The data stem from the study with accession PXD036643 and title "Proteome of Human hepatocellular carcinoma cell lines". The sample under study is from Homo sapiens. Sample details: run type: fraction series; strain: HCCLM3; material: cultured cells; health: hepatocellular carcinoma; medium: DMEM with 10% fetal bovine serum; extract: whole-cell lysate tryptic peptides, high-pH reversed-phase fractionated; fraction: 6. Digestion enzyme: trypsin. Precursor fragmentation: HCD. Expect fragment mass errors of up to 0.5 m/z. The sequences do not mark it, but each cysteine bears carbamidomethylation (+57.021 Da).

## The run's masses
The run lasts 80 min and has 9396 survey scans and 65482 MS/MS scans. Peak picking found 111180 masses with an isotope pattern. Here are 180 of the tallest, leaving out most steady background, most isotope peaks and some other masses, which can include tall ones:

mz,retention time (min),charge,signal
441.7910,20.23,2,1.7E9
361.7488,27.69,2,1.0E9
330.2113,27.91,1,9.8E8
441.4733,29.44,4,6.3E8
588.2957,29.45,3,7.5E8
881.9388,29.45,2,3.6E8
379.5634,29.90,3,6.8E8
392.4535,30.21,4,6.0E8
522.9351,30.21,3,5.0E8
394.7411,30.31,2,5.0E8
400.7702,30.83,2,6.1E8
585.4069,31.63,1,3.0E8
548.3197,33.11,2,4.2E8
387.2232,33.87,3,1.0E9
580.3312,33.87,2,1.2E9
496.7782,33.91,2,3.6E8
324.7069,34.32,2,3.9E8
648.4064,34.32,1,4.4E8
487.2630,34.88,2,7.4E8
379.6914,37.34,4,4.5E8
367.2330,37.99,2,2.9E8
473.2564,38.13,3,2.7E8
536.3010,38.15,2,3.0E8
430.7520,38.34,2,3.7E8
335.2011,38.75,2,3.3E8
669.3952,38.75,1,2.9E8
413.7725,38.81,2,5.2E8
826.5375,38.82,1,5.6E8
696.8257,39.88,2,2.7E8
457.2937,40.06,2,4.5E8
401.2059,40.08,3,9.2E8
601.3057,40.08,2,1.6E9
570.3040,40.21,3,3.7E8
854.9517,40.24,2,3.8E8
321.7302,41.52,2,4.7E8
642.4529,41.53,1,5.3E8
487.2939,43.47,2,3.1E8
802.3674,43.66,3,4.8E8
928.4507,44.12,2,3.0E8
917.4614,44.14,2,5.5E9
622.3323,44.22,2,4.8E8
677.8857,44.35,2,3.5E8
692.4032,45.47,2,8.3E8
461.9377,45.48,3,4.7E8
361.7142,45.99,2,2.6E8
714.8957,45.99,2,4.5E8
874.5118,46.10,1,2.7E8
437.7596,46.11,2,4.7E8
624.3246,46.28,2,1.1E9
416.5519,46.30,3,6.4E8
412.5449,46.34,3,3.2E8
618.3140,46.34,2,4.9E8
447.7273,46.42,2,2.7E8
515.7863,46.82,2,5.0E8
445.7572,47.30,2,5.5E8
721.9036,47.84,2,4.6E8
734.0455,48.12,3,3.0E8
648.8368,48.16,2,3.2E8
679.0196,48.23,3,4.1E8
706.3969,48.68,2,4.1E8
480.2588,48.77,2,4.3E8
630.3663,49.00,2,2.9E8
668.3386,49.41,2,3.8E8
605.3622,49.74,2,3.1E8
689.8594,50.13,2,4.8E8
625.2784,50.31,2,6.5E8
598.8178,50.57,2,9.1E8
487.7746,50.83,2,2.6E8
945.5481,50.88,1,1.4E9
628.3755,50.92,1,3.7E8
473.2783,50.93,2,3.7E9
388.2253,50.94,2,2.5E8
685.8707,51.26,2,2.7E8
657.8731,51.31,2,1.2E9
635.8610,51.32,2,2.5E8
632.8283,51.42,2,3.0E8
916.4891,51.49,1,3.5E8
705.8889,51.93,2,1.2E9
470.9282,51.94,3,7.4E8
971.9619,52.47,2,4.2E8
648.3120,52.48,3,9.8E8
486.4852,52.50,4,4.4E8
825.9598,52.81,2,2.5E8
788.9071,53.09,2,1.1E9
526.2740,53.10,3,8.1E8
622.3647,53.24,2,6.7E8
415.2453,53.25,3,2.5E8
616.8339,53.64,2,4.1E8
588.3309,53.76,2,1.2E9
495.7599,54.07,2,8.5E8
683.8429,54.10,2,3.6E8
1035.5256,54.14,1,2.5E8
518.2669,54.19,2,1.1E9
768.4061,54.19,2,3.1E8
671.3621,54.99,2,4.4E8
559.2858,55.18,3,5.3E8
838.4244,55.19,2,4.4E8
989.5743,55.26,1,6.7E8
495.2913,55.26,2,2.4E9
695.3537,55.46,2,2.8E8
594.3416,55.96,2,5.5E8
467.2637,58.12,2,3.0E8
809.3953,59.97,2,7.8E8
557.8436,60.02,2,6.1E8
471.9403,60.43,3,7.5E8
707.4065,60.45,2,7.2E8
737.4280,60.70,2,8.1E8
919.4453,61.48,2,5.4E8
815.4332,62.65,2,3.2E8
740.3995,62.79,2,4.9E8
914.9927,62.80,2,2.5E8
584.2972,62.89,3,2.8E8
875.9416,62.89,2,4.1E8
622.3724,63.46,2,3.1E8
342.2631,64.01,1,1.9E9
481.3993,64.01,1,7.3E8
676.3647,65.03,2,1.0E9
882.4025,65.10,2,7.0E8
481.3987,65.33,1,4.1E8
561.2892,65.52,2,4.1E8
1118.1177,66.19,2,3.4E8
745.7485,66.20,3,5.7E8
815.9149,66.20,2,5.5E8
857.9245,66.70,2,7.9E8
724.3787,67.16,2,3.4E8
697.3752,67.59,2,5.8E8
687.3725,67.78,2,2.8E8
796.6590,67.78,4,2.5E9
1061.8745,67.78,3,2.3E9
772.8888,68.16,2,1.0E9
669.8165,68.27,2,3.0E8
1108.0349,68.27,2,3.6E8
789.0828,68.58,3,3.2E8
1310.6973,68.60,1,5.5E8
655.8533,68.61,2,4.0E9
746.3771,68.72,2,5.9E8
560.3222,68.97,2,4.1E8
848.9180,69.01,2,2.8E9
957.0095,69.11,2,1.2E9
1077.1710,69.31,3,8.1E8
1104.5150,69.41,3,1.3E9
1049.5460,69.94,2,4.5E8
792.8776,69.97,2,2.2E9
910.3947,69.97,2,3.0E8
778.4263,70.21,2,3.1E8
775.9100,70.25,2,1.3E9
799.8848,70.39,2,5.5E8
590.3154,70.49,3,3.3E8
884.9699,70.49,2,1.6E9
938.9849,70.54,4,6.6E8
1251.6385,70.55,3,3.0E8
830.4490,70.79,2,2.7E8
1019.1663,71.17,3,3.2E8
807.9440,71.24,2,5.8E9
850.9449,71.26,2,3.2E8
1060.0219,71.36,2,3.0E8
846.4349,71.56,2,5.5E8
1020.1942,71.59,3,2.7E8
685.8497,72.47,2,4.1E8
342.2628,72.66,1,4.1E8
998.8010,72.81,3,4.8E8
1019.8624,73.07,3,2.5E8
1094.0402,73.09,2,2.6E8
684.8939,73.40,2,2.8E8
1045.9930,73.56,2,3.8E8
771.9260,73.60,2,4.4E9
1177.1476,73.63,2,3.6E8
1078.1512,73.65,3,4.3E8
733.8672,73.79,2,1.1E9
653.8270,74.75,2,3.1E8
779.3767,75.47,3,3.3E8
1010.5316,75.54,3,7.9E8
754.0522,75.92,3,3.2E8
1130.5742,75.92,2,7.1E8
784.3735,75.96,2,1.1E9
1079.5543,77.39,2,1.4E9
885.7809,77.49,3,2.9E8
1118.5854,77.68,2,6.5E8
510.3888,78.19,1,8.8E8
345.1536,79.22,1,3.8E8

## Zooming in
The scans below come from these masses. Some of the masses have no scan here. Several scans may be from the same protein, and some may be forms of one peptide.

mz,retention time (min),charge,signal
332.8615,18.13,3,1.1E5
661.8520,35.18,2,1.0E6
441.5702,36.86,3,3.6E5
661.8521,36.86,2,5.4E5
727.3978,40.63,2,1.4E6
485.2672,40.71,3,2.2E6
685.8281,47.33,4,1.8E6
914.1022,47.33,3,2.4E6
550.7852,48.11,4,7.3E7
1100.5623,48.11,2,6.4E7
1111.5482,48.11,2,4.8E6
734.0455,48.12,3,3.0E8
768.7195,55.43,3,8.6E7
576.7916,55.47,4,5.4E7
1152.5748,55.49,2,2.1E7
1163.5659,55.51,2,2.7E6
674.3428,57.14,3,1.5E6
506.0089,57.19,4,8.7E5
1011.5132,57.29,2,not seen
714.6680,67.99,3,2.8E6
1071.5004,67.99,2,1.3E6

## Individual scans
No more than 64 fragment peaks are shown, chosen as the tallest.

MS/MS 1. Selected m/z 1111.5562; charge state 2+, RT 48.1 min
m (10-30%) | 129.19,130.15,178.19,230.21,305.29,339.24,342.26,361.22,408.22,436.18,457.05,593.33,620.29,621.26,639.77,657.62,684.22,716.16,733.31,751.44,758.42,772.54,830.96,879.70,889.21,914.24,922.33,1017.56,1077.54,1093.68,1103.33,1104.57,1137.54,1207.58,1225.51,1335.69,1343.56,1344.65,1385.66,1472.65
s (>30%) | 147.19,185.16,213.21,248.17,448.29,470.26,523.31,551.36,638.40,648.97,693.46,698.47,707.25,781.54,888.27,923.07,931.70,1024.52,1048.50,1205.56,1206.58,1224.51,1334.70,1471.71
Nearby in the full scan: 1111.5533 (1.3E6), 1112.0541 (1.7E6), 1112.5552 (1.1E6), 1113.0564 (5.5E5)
Fragment annotation: y1 +K = 147.19, y2 +T = 248.17, y3 +L = 361.22, y4 +S = 448.29, y6 +VD(+21.98) = 684.22, y10 = 1104.57, y11 +T = 1205.56, y12 +E = 1334.70, y13 +H = 1471.71, b2 +LV = 213.21, b5 +SNH = 551.36, b6 +S = 638.40, b7 +L = 751.44, b17^2 = 931.70, y1-H2O = 129.19, y2-H2O = 230.21, b6-H2O = 620.29, b6-NH3 = 621.26, b7-H2O = 733.31, a2 = 185.16, a5 = 523.31, y9 or b9 = 1017.56, y12 M+1 = 1335.69, y13 M+1 = 1472.65
Suggested sequence: LVSNHSLHETSSVFVDSLTK + a sodium ion in place of a proton (+21.982 Da) (site open) (90%)

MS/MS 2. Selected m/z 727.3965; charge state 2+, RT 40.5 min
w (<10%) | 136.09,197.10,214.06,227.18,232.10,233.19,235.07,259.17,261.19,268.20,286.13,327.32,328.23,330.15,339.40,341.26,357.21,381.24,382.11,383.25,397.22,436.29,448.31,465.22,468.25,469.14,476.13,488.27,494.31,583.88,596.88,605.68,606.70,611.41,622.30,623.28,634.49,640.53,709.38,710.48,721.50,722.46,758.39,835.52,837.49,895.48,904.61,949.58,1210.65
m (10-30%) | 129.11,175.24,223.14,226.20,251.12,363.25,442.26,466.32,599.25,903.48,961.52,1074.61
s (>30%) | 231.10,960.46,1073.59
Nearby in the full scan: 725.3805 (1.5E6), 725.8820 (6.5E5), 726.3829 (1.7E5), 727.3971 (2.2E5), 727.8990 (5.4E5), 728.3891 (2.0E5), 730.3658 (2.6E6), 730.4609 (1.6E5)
Fragment annotation: y1 +R = 175.24, y5 = 634.49, y8 +PAT = 903.48, y9 +G = 960.46, y10 +L = 1073.59, y11 +H = 1210.65, b3 +DKH = 381.24, b4 +L = 494.31, y2-NH3 = 286.13, b2-H2O = 226.20, b3-H2O = 363.25, a4 = 466.32, y8 M+1 = 904.61, y9 M+1 = 961.52, y10 M+1 = 1074.61
Suggested sequence: DKHLGPATAFLQR (99%)

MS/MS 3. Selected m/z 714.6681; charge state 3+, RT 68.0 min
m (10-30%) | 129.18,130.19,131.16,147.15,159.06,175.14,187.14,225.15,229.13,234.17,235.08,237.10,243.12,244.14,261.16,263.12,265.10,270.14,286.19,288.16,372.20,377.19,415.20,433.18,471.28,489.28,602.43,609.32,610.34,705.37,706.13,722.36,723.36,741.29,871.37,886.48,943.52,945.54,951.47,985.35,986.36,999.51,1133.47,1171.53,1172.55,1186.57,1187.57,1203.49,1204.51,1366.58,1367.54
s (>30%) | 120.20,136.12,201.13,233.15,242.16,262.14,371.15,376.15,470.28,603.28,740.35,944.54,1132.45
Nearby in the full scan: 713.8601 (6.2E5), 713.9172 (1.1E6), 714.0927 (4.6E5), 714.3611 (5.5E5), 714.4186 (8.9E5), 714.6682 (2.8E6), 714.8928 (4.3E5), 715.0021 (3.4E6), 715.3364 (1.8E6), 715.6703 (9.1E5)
Fragment annotation: y1 +K = 147.15, y2 +D = 262.14, y5 +NNL = 603.28, y6 +H = 740.35, y6^2 = 371.15, y7 +M = 871.37, y8 +N = 985.35, y9 +F = 1132.45, y10 +A = 1203.49, y10^2 = 602.43, y11 +Y = 1366.58, b2 +LF = 261.16, b3 +D = 376.15, b8^2 = 470.28, y6-H2O = 722.36, y6-NH3 = 723.36, a2 = 233.15, y4 or b4 = 489.28, immonium F = 120.20, immonium Y = 136.12, b3 M+1 = 377.19, y6 M+1 = 741.29, y9 M+1 = 1133.47, y10 M+1 = 1204.51, y11 M+1 = 1367.54
Suggested sequence: LFDLGETYAFNMHNNLDK (99%)

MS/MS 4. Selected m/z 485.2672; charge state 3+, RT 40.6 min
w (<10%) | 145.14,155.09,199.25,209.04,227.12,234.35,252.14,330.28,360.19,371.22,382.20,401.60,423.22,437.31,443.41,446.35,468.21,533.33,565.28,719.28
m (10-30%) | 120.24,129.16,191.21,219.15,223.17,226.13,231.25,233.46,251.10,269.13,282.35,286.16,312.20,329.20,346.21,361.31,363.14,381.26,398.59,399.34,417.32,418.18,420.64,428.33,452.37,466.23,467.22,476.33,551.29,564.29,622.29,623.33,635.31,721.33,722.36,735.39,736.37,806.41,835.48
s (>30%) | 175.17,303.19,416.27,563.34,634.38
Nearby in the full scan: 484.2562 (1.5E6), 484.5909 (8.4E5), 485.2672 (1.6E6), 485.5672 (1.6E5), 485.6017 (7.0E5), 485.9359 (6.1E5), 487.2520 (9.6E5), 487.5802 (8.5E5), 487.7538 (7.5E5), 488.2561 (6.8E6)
The same neutral mass as scan 2, at another charge and at about the same time. The peaks in common include scan 2's b3, y1 and y5.
Fragment annotation: y1 +R = 175.17, y2 +Q = 303.19, y3 +L = 416.27, y3^2 = 209.04, y4 +F = 563.34, y4^2 = 282.35, y5 +A = 634.38, y6 +T = 735.39, y7 +A = 806.41, y8^2 +P = 452.37, b3 +DKH = 381.26, b3^2 = 191.21, b5 +LG = 551.29, b7^2 +PA = 360.19, b9^2 +TA = 446.35, y2-NH3 = 286.16, b2-H2O = 226.13, b3-H2O = 363.14, b5-H2O = 533.33, b9-H2O^2 = 437.31, y3 M+1 = 417.32, y4 M+1 = 564.29, y5 M+1 = 635.31, y6 M+1 = 736.37
Suggested sequence: DKHLGPATAFLQR (99%)

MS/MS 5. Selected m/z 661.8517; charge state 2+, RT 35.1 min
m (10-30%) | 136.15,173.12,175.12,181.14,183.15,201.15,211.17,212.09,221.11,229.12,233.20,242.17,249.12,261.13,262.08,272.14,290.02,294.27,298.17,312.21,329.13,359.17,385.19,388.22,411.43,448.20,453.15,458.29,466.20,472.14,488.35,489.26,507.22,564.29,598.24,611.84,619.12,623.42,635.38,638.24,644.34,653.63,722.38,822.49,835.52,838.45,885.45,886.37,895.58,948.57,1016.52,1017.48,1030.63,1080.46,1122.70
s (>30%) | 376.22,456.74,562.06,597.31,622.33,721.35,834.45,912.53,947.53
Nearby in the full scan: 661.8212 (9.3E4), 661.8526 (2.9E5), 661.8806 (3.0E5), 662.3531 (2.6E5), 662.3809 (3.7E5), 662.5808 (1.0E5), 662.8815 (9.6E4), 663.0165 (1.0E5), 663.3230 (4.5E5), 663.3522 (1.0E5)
Fragment annotation: y1 +R = 175.12, y2 +P = 272.14, y3 +G = 329.13, y4 +H = 466.20, y6 +GV = 622.33, y7 +V = 721.35, y8 +L = 834.45, y9 +L = 947.53, b2 +NN = 229.12, b3 +M(+15.99) = 376.22, y4-H2O = 448.20, b4-NH3 = 472.14, a2 = 201.15, y6 M+1 = 623.42, y7 M+1 = 722.38, y8 M+1 = 835.52, y9 M+1 = 948.57
Suggested sequence: NNM(+15.99)LLVGVHGPR (99%)

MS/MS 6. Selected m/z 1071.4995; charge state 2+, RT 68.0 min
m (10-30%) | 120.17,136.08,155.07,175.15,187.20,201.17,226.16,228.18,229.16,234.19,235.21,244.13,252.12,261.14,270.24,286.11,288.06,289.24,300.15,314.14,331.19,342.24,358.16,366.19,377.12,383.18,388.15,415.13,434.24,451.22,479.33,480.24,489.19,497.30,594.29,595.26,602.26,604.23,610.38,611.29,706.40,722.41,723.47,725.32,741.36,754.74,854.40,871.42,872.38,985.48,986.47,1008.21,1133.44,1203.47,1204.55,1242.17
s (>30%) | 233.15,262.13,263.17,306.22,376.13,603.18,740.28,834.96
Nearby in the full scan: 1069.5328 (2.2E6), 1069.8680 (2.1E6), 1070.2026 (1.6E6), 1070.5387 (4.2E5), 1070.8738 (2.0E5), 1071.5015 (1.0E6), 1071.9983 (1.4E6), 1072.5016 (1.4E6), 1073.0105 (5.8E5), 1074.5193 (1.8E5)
The same neutral mass as scan 3, at another charge and at about the same time. Shared peaks include that scan's b3, y2, y5, y6, y7, y8, y10 and y10^2.
Fragment annotation: y2 +DK = 262.13, y5 +NNL = 603.18, y6 +H = 740.28, y7 +M = 871.42, y8 +N = 985.48, y10 +AF = 1203.47, y10^2 = 602.26, b2 +LF = 261.14, b3 +D = 376.13, a2 = 233.15, y3-NH3 or b3-H2O = 358.16, y4 or b4 = 489.19, immonium Y = 136.08, b3 M+1 = 377.12, y5 M+1 = 604.23, y7 M+1 = 872.38
Suggested sequence: LFDLGETYAFNMHNNLDK (99%)

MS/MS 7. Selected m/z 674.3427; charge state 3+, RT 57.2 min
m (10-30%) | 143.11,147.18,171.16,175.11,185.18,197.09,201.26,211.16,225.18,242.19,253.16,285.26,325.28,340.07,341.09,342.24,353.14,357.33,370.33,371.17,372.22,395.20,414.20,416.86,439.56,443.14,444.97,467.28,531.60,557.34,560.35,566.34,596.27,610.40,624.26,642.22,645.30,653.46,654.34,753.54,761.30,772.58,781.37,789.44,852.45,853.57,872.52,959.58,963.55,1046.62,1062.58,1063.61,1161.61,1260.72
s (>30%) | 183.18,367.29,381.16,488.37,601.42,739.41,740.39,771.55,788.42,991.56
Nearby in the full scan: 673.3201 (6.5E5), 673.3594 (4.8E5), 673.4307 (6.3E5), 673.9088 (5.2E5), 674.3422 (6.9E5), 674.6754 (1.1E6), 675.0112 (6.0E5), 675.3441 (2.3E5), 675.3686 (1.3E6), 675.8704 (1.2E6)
Fragment annotation: y1 +R = 175.11, y3^2 +LL = 201.26, y4 +S = 488.37, y5 +I = 601.42, y7 +GL = 771.55, y8 +T = 872.52, y9 +S = 959.58, y10 +S = 1046.62, y11 +D = 1161.61, y12 +V = 1260.72, b2 +SH = 225.18, b3 +D = 340.07, b5 +HF = 624.26, b6 +H = 761.30, b6^2 = 381.16, b9 +VDS = 1062.58, b9^2 = 531.60, b12^2 +STG = 654.34, y7-H2O = 753.54, b10-H2O^2 = 566.34, a2 = 197.09, a5 = 596.27, y7 M+1 = 772.58, b9 M+1 = 1063.61
Suggested sequence: SHDHFHVDSSTGLISLLR (99%)

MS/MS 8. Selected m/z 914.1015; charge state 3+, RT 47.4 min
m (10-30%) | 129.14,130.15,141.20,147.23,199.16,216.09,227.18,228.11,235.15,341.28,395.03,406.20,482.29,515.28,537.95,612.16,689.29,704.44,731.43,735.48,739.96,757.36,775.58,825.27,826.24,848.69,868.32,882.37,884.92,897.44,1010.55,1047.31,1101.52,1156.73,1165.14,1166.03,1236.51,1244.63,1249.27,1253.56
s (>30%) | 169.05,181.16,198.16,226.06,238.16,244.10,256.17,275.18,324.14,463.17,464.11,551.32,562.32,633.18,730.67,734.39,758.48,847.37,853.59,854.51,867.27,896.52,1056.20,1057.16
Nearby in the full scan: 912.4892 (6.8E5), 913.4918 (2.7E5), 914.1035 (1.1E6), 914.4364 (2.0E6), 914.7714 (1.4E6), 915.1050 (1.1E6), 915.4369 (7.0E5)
Fragment annotation: y1 +K = 147.23, y3 +GA = 275.18, y4 +M = 406.20, y5 +G = 463.17, y6 +V = 562.32, y7 +A = 633.18, y8 +T = 734.39, y9 +L = 847.37, y10 +Y = 1010.55, y12 +PH = 1244.63, y20^2 = 1056.20, y22^2 +SM = 1165.14, y24^2 +PA = 1249.27, b2 +QD = 244.10, b3 +P = 341.28, y1-H2O = 129.14, b2-H2O = 226.06, b3-NH3 = 324.14, b5-NH3 = 482.29, b14-H2O^2 = 739.96, a2 = 216.09, b13-H2O^2 or y20^3 = 704.44, b24-NH3^2 or b24-H2O^2 = 1253.56
Suggested sequence: QDPASMPCTRPPSAPHYLTAVGMGAK (99%)

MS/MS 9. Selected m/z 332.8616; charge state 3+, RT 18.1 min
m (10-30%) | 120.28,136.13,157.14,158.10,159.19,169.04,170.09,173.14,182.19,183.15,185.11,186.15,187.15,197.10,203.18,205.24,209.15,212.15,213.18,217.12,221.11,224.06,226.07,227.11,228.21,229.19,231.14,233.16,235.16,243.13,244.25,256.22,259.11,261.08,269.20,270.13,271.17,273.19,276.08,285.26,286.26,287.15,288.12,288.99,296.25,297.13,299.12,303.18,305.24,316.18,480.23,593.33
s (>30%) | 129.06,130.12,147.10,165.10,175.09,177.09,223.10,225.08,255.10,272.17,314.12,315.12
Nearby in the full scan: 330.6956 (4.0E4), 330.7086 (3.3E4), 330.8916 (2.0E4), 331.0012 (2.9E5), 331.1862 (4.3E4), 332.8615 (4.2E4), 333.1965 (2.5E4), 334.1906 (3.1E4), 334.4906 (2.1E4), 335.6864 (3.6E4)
Fragment annotation: y1 +R = 175.09, y2 +P = 272.17, y4 +AH = 480.23, y5 +L = 593.33, y5^2 = 297.13, b2 +KF = 276.08, b4^2 or b2-NH3 = 259.11
Suggested sequence: KFQLAHPR (99%)

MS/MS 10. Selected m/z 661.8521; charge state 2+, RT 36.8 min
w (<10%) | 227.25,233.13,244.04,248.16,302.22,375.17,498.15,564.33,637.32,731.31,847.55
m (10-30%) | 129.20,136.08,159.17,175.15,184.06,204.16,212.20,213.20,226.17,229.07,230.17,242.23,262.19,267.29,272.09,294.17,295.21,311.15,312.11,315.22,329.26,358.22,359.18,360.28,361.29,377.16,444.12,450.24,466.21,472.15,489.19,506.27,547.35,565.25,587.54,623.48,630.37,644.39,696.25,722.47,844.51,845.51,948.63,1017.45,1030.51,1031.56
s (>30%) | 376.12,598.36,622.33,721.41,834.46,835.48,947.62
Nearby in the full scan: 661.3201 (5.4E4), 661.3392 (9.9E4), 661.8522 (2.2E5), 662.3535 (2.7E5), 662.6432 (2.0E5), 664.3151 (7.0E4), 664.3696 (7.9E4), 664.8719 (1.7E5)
The same precursor as scan 5, but 2 min later. Recurring here: that scan's y1, y2, y3, y4, y6, y7, y8 and y9.
Fragment annotation: y1 +R = 175.15, y2 +P = 272.09, y3 +G = 329.26, y4 +H = 466.21, y5 +V = 565.25, y6 +G = 622.33, y7 +V = 721.41, y7^2 = 361.29, y8 +L = 834.46, y9 +L = 947.62, b2 +NN = 229.07, b3 +M(+15.99) = 376.12, b4 +L = 489.19, y3-H2O = 311.15, b3-NH3 = 359.18, b4-NH3 = 472.15, y3-NH3 or y6^2 = 312.11, b3 M+1 = 377.16, y6 M+1 = 623.48, y7 M+1 = 722.47, y8 M+1 = 835.48, y9 M+1 = 948.63
Suggested sequence: NNM(+15.99)LLVGVHGPR (99%)

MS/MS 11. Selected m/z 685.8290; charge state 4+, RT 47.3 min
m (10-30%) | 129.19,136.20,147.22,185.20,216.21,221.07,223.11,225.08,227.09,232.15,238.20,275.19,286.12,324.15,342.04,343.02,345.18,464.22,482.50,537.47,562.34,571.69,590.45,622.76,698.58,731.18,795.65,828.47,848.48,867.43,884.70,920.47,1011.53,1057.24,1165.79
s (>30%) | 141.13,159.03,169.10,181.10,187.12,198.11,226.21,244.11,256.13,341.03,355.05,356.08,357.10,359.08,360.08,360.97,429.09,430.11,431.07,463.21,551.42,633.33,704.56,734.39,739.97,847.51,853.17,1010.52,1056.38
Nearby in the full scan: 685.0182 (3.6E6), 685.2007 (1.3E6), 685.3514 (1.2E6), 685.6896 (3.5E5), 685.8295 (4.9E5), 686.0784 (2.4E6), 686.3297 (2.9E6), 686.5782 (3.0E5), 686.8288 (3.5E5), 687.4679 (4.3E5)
The same neutral mass as scan 8, at another charge and at about the same time. Shared peaks include scan 8's y3, y5, y6, y7, y8, y9, y10 and y20^2.
Fragment annotation: y1 +K = 147.22, y3 +GA = 275.19, y5 +GM = 463.21, y5^2 = 232.15, y6 +V = 562.34, y7 +A = 633.33, y8 +T = 734.39, y9 +L = 847.51, y10 +Y = 1010.52, y12^2 +PH = 622.76, y20^2 = 1056.38, b2 +QD = 244.11, b3 +P = 341.03, b3-NH3 = 324.15, b14-H2O^2 = 739.97, y1-H2O or y3-H2O^2 = 129.19, y20^3 or b13-H2O^2 = 704.56, immonium Y = 136.20, y9 M+1 = 848.48, y10 M+1 = 1011.53
Suggested sequence: QDPASMPCTRPPSAPHYLTAVGMGAK (90%)

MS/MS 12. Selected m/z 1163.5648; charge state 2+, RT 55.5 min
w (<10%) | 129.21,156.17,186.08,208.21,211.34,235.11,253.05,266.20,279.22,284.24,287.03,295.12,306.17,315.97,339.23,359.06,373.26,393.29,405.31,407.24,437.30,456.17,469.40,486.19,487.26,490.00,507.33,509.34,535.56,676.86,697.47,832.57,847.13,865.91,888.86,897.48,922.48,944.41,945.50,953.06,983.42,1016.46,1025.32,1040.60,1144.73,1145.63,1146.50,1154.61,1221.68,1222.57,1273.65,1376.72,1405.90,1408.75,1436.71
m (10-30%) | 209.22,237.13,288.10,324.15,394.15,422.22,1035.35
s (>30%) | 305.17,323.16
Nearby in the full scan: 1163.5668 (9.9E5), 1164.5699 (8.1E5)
Fragment annotation: y2 +HK = 284.24, y5 +GGA = 469.40, y10 = 944.41, y12 +TV = 1144.73, y16^2 = 832.57, y19^2 +PGS = 953.06, b2 +GQ = 186.08, b3 +H = 323.16, b4 +V = 422.22, b10 = 1035.35, y1-H2O = 129.21, y2-H2O = 266.20, y13-H2O = 1273.65, b3-H2O = 305.17, b4-NH3 = 405.31, a3 = 295.12, a4 or y4-H2O = 394.15, y10 M+1 = 945.50
Suggested sequence: GQHVPGSPFQFTVGPLGEGGAHK, carrying a sodium ion in place of a proton (+21.982 Da) at an undetermined site (40%); else something else (60%)

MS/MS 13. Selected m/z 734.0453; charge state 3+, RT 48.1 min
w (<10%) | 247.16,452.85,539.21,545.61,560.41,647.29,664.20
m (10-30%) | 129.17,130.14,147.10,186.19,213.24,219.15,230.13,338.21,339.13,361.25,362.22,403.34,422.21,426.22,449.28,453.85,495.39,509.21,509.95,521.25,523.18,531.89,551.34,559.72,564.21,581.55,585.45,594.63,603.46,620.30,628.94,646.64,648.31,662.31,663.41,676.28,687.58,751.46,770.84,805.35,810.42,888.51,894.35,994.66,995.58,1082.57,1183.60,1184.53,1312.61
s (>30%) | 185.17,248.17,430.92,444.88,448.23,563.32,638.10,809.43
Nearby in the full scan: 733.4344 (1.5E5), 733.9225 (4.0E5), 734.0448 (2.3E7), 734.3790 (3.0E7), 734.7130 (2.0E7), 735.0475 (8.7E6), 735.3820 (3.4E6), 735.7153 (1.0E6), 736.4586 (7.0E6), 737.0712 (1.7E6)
Against scan 1, this peptide measures about 21.98 Da lighter. Recurring here: scan 1's b2, b5, b7, y1, y2, y3 and y4. Shifted by that mass: that scan's y6 to 662.31, y10 to 1082.57, y11 to 1183.60, y12 to 1312.61.
Fragment annotation: y1 +K = 147.10, y2 +T = 248.17, y3 +L = 361.25, y4 +S = 448.23, y5 +D = 563.32, y6 +V = 662.31, y7 +F = 809.43, y9 +SV = 995.58, y10 +S = 1082.57, y11 +T = 1183.60, y12 +E = 1312.61, y18^2 = 994.66, b2 +LV = 213.24, b5 +SNH = 551.34, b7 +SL = 751.46, b8 +H = 888.51, b8^2 = 444.88, b9^2 +E = 509.21, b10^2 +T = 559.72, b11^2 +S = 603.46, b12^2 +S = 647.29, y2-H2O = 230.13, b6-H2O = 620.30, b13-H2O^2 = 687.58, a2 = 185.17, y4 M+1 = 449.28, y5 M+1 = 564.21, y7 M+1 = 810.42
Suggested sequence: LVSNHSLHETSSVFVDSLTK (99%)

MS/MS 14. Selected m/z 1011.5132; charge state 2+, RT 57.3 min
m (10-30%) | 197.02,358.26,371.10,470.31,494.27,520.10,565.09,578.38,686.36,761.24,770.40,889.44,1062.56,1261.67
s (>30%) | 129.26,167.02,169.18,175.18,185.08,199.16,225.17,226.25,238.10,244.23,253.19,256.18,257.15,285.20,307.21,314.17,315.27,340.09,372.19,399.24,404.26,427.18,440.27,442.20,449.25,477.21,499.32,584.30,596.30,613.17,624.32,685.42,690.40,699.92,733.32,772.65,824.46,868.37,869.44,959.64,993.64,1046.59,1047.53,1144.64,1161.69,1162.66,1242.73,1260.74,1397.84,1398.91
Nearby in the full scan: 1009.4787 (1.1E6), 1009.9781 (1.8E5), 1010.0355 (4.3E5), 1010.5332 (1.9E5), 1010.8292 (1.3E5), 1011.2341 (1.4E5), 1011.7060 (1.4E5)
Fragment annotation: y1 +R = 175.18, y9 = 959.64, y10 +S = 1046.59, y11 +D = 1161.69, y12 +V = 1260.74, y13 +H = 1397.84, b2 +SH = 225.17, b3 +D = 340.09, b4 +H = 477.21, b5 +F = 624.32, b6 +H = 761.24, b9 +VDS = 1062.56, y4-H2O = 470.31, a2 = 197.02, a4 = 449.25, a5 = 596.30, y10 M+1 = 1047.53, y11 M+1 = 1162.66, y12 M+1 = 1261.67, y13 M+1 = 1398.91
Suggested sequence: SHDHFHVDSSTGLISLLR with an M+1 precursor (99%)

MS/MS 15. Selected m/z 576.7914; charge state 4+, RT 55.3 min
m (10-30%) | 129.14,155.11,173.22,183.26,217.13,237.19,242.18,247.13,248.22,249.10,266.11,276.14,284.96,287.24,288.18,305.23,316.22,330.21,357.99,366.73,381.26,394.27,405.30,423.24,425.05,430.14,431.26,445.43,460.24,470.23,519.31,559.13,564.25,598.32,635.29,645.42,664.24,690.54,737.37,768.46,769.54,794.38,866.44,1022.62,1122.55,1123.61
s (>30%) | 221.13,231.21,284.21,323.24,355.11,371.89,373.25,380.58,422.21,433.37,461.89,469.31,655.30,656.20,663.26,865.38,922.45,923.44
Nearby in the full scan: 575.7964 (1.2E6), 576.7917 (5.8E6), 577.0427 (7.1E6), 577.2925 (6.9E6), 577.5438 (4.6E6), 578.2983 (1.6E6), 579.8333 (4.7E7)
Fragment annotation: y2 +HK = 284.21, y3 +A = 355.11, y5 +GG = 469.31, y6 +E = 598.32, y7 +G = 655.30, y8 +L = 768.46, y9 +P = 865.38, y9^2 = 433.37, y10 +G = 922.45, y10^2 = 461.89, y12 +TV = 1122.55, b3 +GQH = 323.24, b4 +V = 422.21, b5 +P = 519.31, b7 +GS = 663.26, b8^2 +P = 380.58, y2-H2O = 266.11, y14-H2O^2 = 690.54, y4-H2O or a4 = 394.27, y13^2 or a7 = 635.29, b4 M+1 = 423.24, y7 M+1 = 656.20, b7 M+1 = 664.24, y8 M+1 = 769.54, y9 M+1 = 866.44, y10 M+1 = 923.44
Suggested sequence: GQHVPGSPFQFTVGPLGEGGAHK (99%)

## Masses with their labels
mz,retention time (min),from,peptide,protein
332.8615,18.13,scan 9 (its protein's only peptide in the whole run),KFQLAHPR,PRR11 (rests on one peptide)
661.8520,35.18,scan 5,NNM(+15.99)LLVGVHGPR,FLNA
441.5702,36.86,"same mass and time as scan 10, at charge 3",NNM(+15.99)LLVGVHGPR,FLNA
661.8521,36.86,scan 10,NNM(+15.99)LLVGVHGPR,FLNA
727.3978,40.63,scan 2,DKHLGPATAFLQR,FAT1
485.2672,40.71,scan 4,DKHLGPATAFLQR,FAT1
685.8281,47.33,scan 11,QDPASMPCTRPPSAPHYLTAVGMGAK,EPHA2
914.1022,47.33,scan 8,QDPASMPCTRPPSAPHYLTAVGMGAK,EPHA2
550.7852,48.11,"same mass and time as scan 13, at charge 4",LVSNHSLHETSSVFVDSLTK,FLNA
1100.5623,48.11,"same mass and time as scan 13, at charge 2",LVSNHSLHETSSVFVDSLTK,FLNA
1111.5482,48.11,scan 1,LVSNHSLHETSSVFVDSLTK with a sodium ion in place of a proton (+21.982 Da) (unlocalised),FLNA
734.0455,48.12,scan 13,LVSNHSLHETSSVFVDSLTK,FLNA
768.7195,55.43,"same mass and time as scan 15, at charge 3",GQHVPGSPFQFTVGPLGEGGAHK,FLNA (or a close relative)
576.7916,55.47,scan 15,GQHVPGSPFQFTVGPLGEGGAHK,FLNA (or a close relative)
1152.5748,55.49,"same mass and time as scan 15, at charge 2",GQHVPGSPFQFTVGPLGEGGAHK,FLNA (or a close relative)
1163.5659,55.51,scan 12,GQHVPGSPFQFTVGPLGEGGAHK with a sodium ion in place of a proton (+21.982 Da) (unlocalised) (only a guess),"FLNA (or a close relative), if the peptide is right"
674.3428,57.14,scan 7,SHDHFHVDSSTGLISLLR,FAT1
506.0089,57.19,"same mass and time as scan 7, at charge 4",SHDHFHVDSSTGLISLLR,FAT1
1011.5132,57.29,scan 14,SHDHFHVDSSTGLISLLR with an M+1 precursor,FAT1
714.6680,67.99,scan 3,LFDLGETYAFNMHNNLDK,SLC4A7
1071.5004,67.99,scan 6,LFDLGETYAFNMHNNLDK,SLC4A7

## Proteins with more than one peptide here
- Scans 1, 5, 10, 13 and 15: 3 peptides of Filamin-A (FLNA, P21333). These scans cover residues 2218-2240, 2521-2540 and 2587-2598 of its 2647 residues. 1 of the peptides could also come from a close relative. Scan 12 may belong here too.
- Scans 2, 4, 7 and 14: 2 peptides of Protocadherin Fat 1 (FAT1, Q14517). These scans cover residues 2329-2346 and 4218-4230 of its 4588 residues.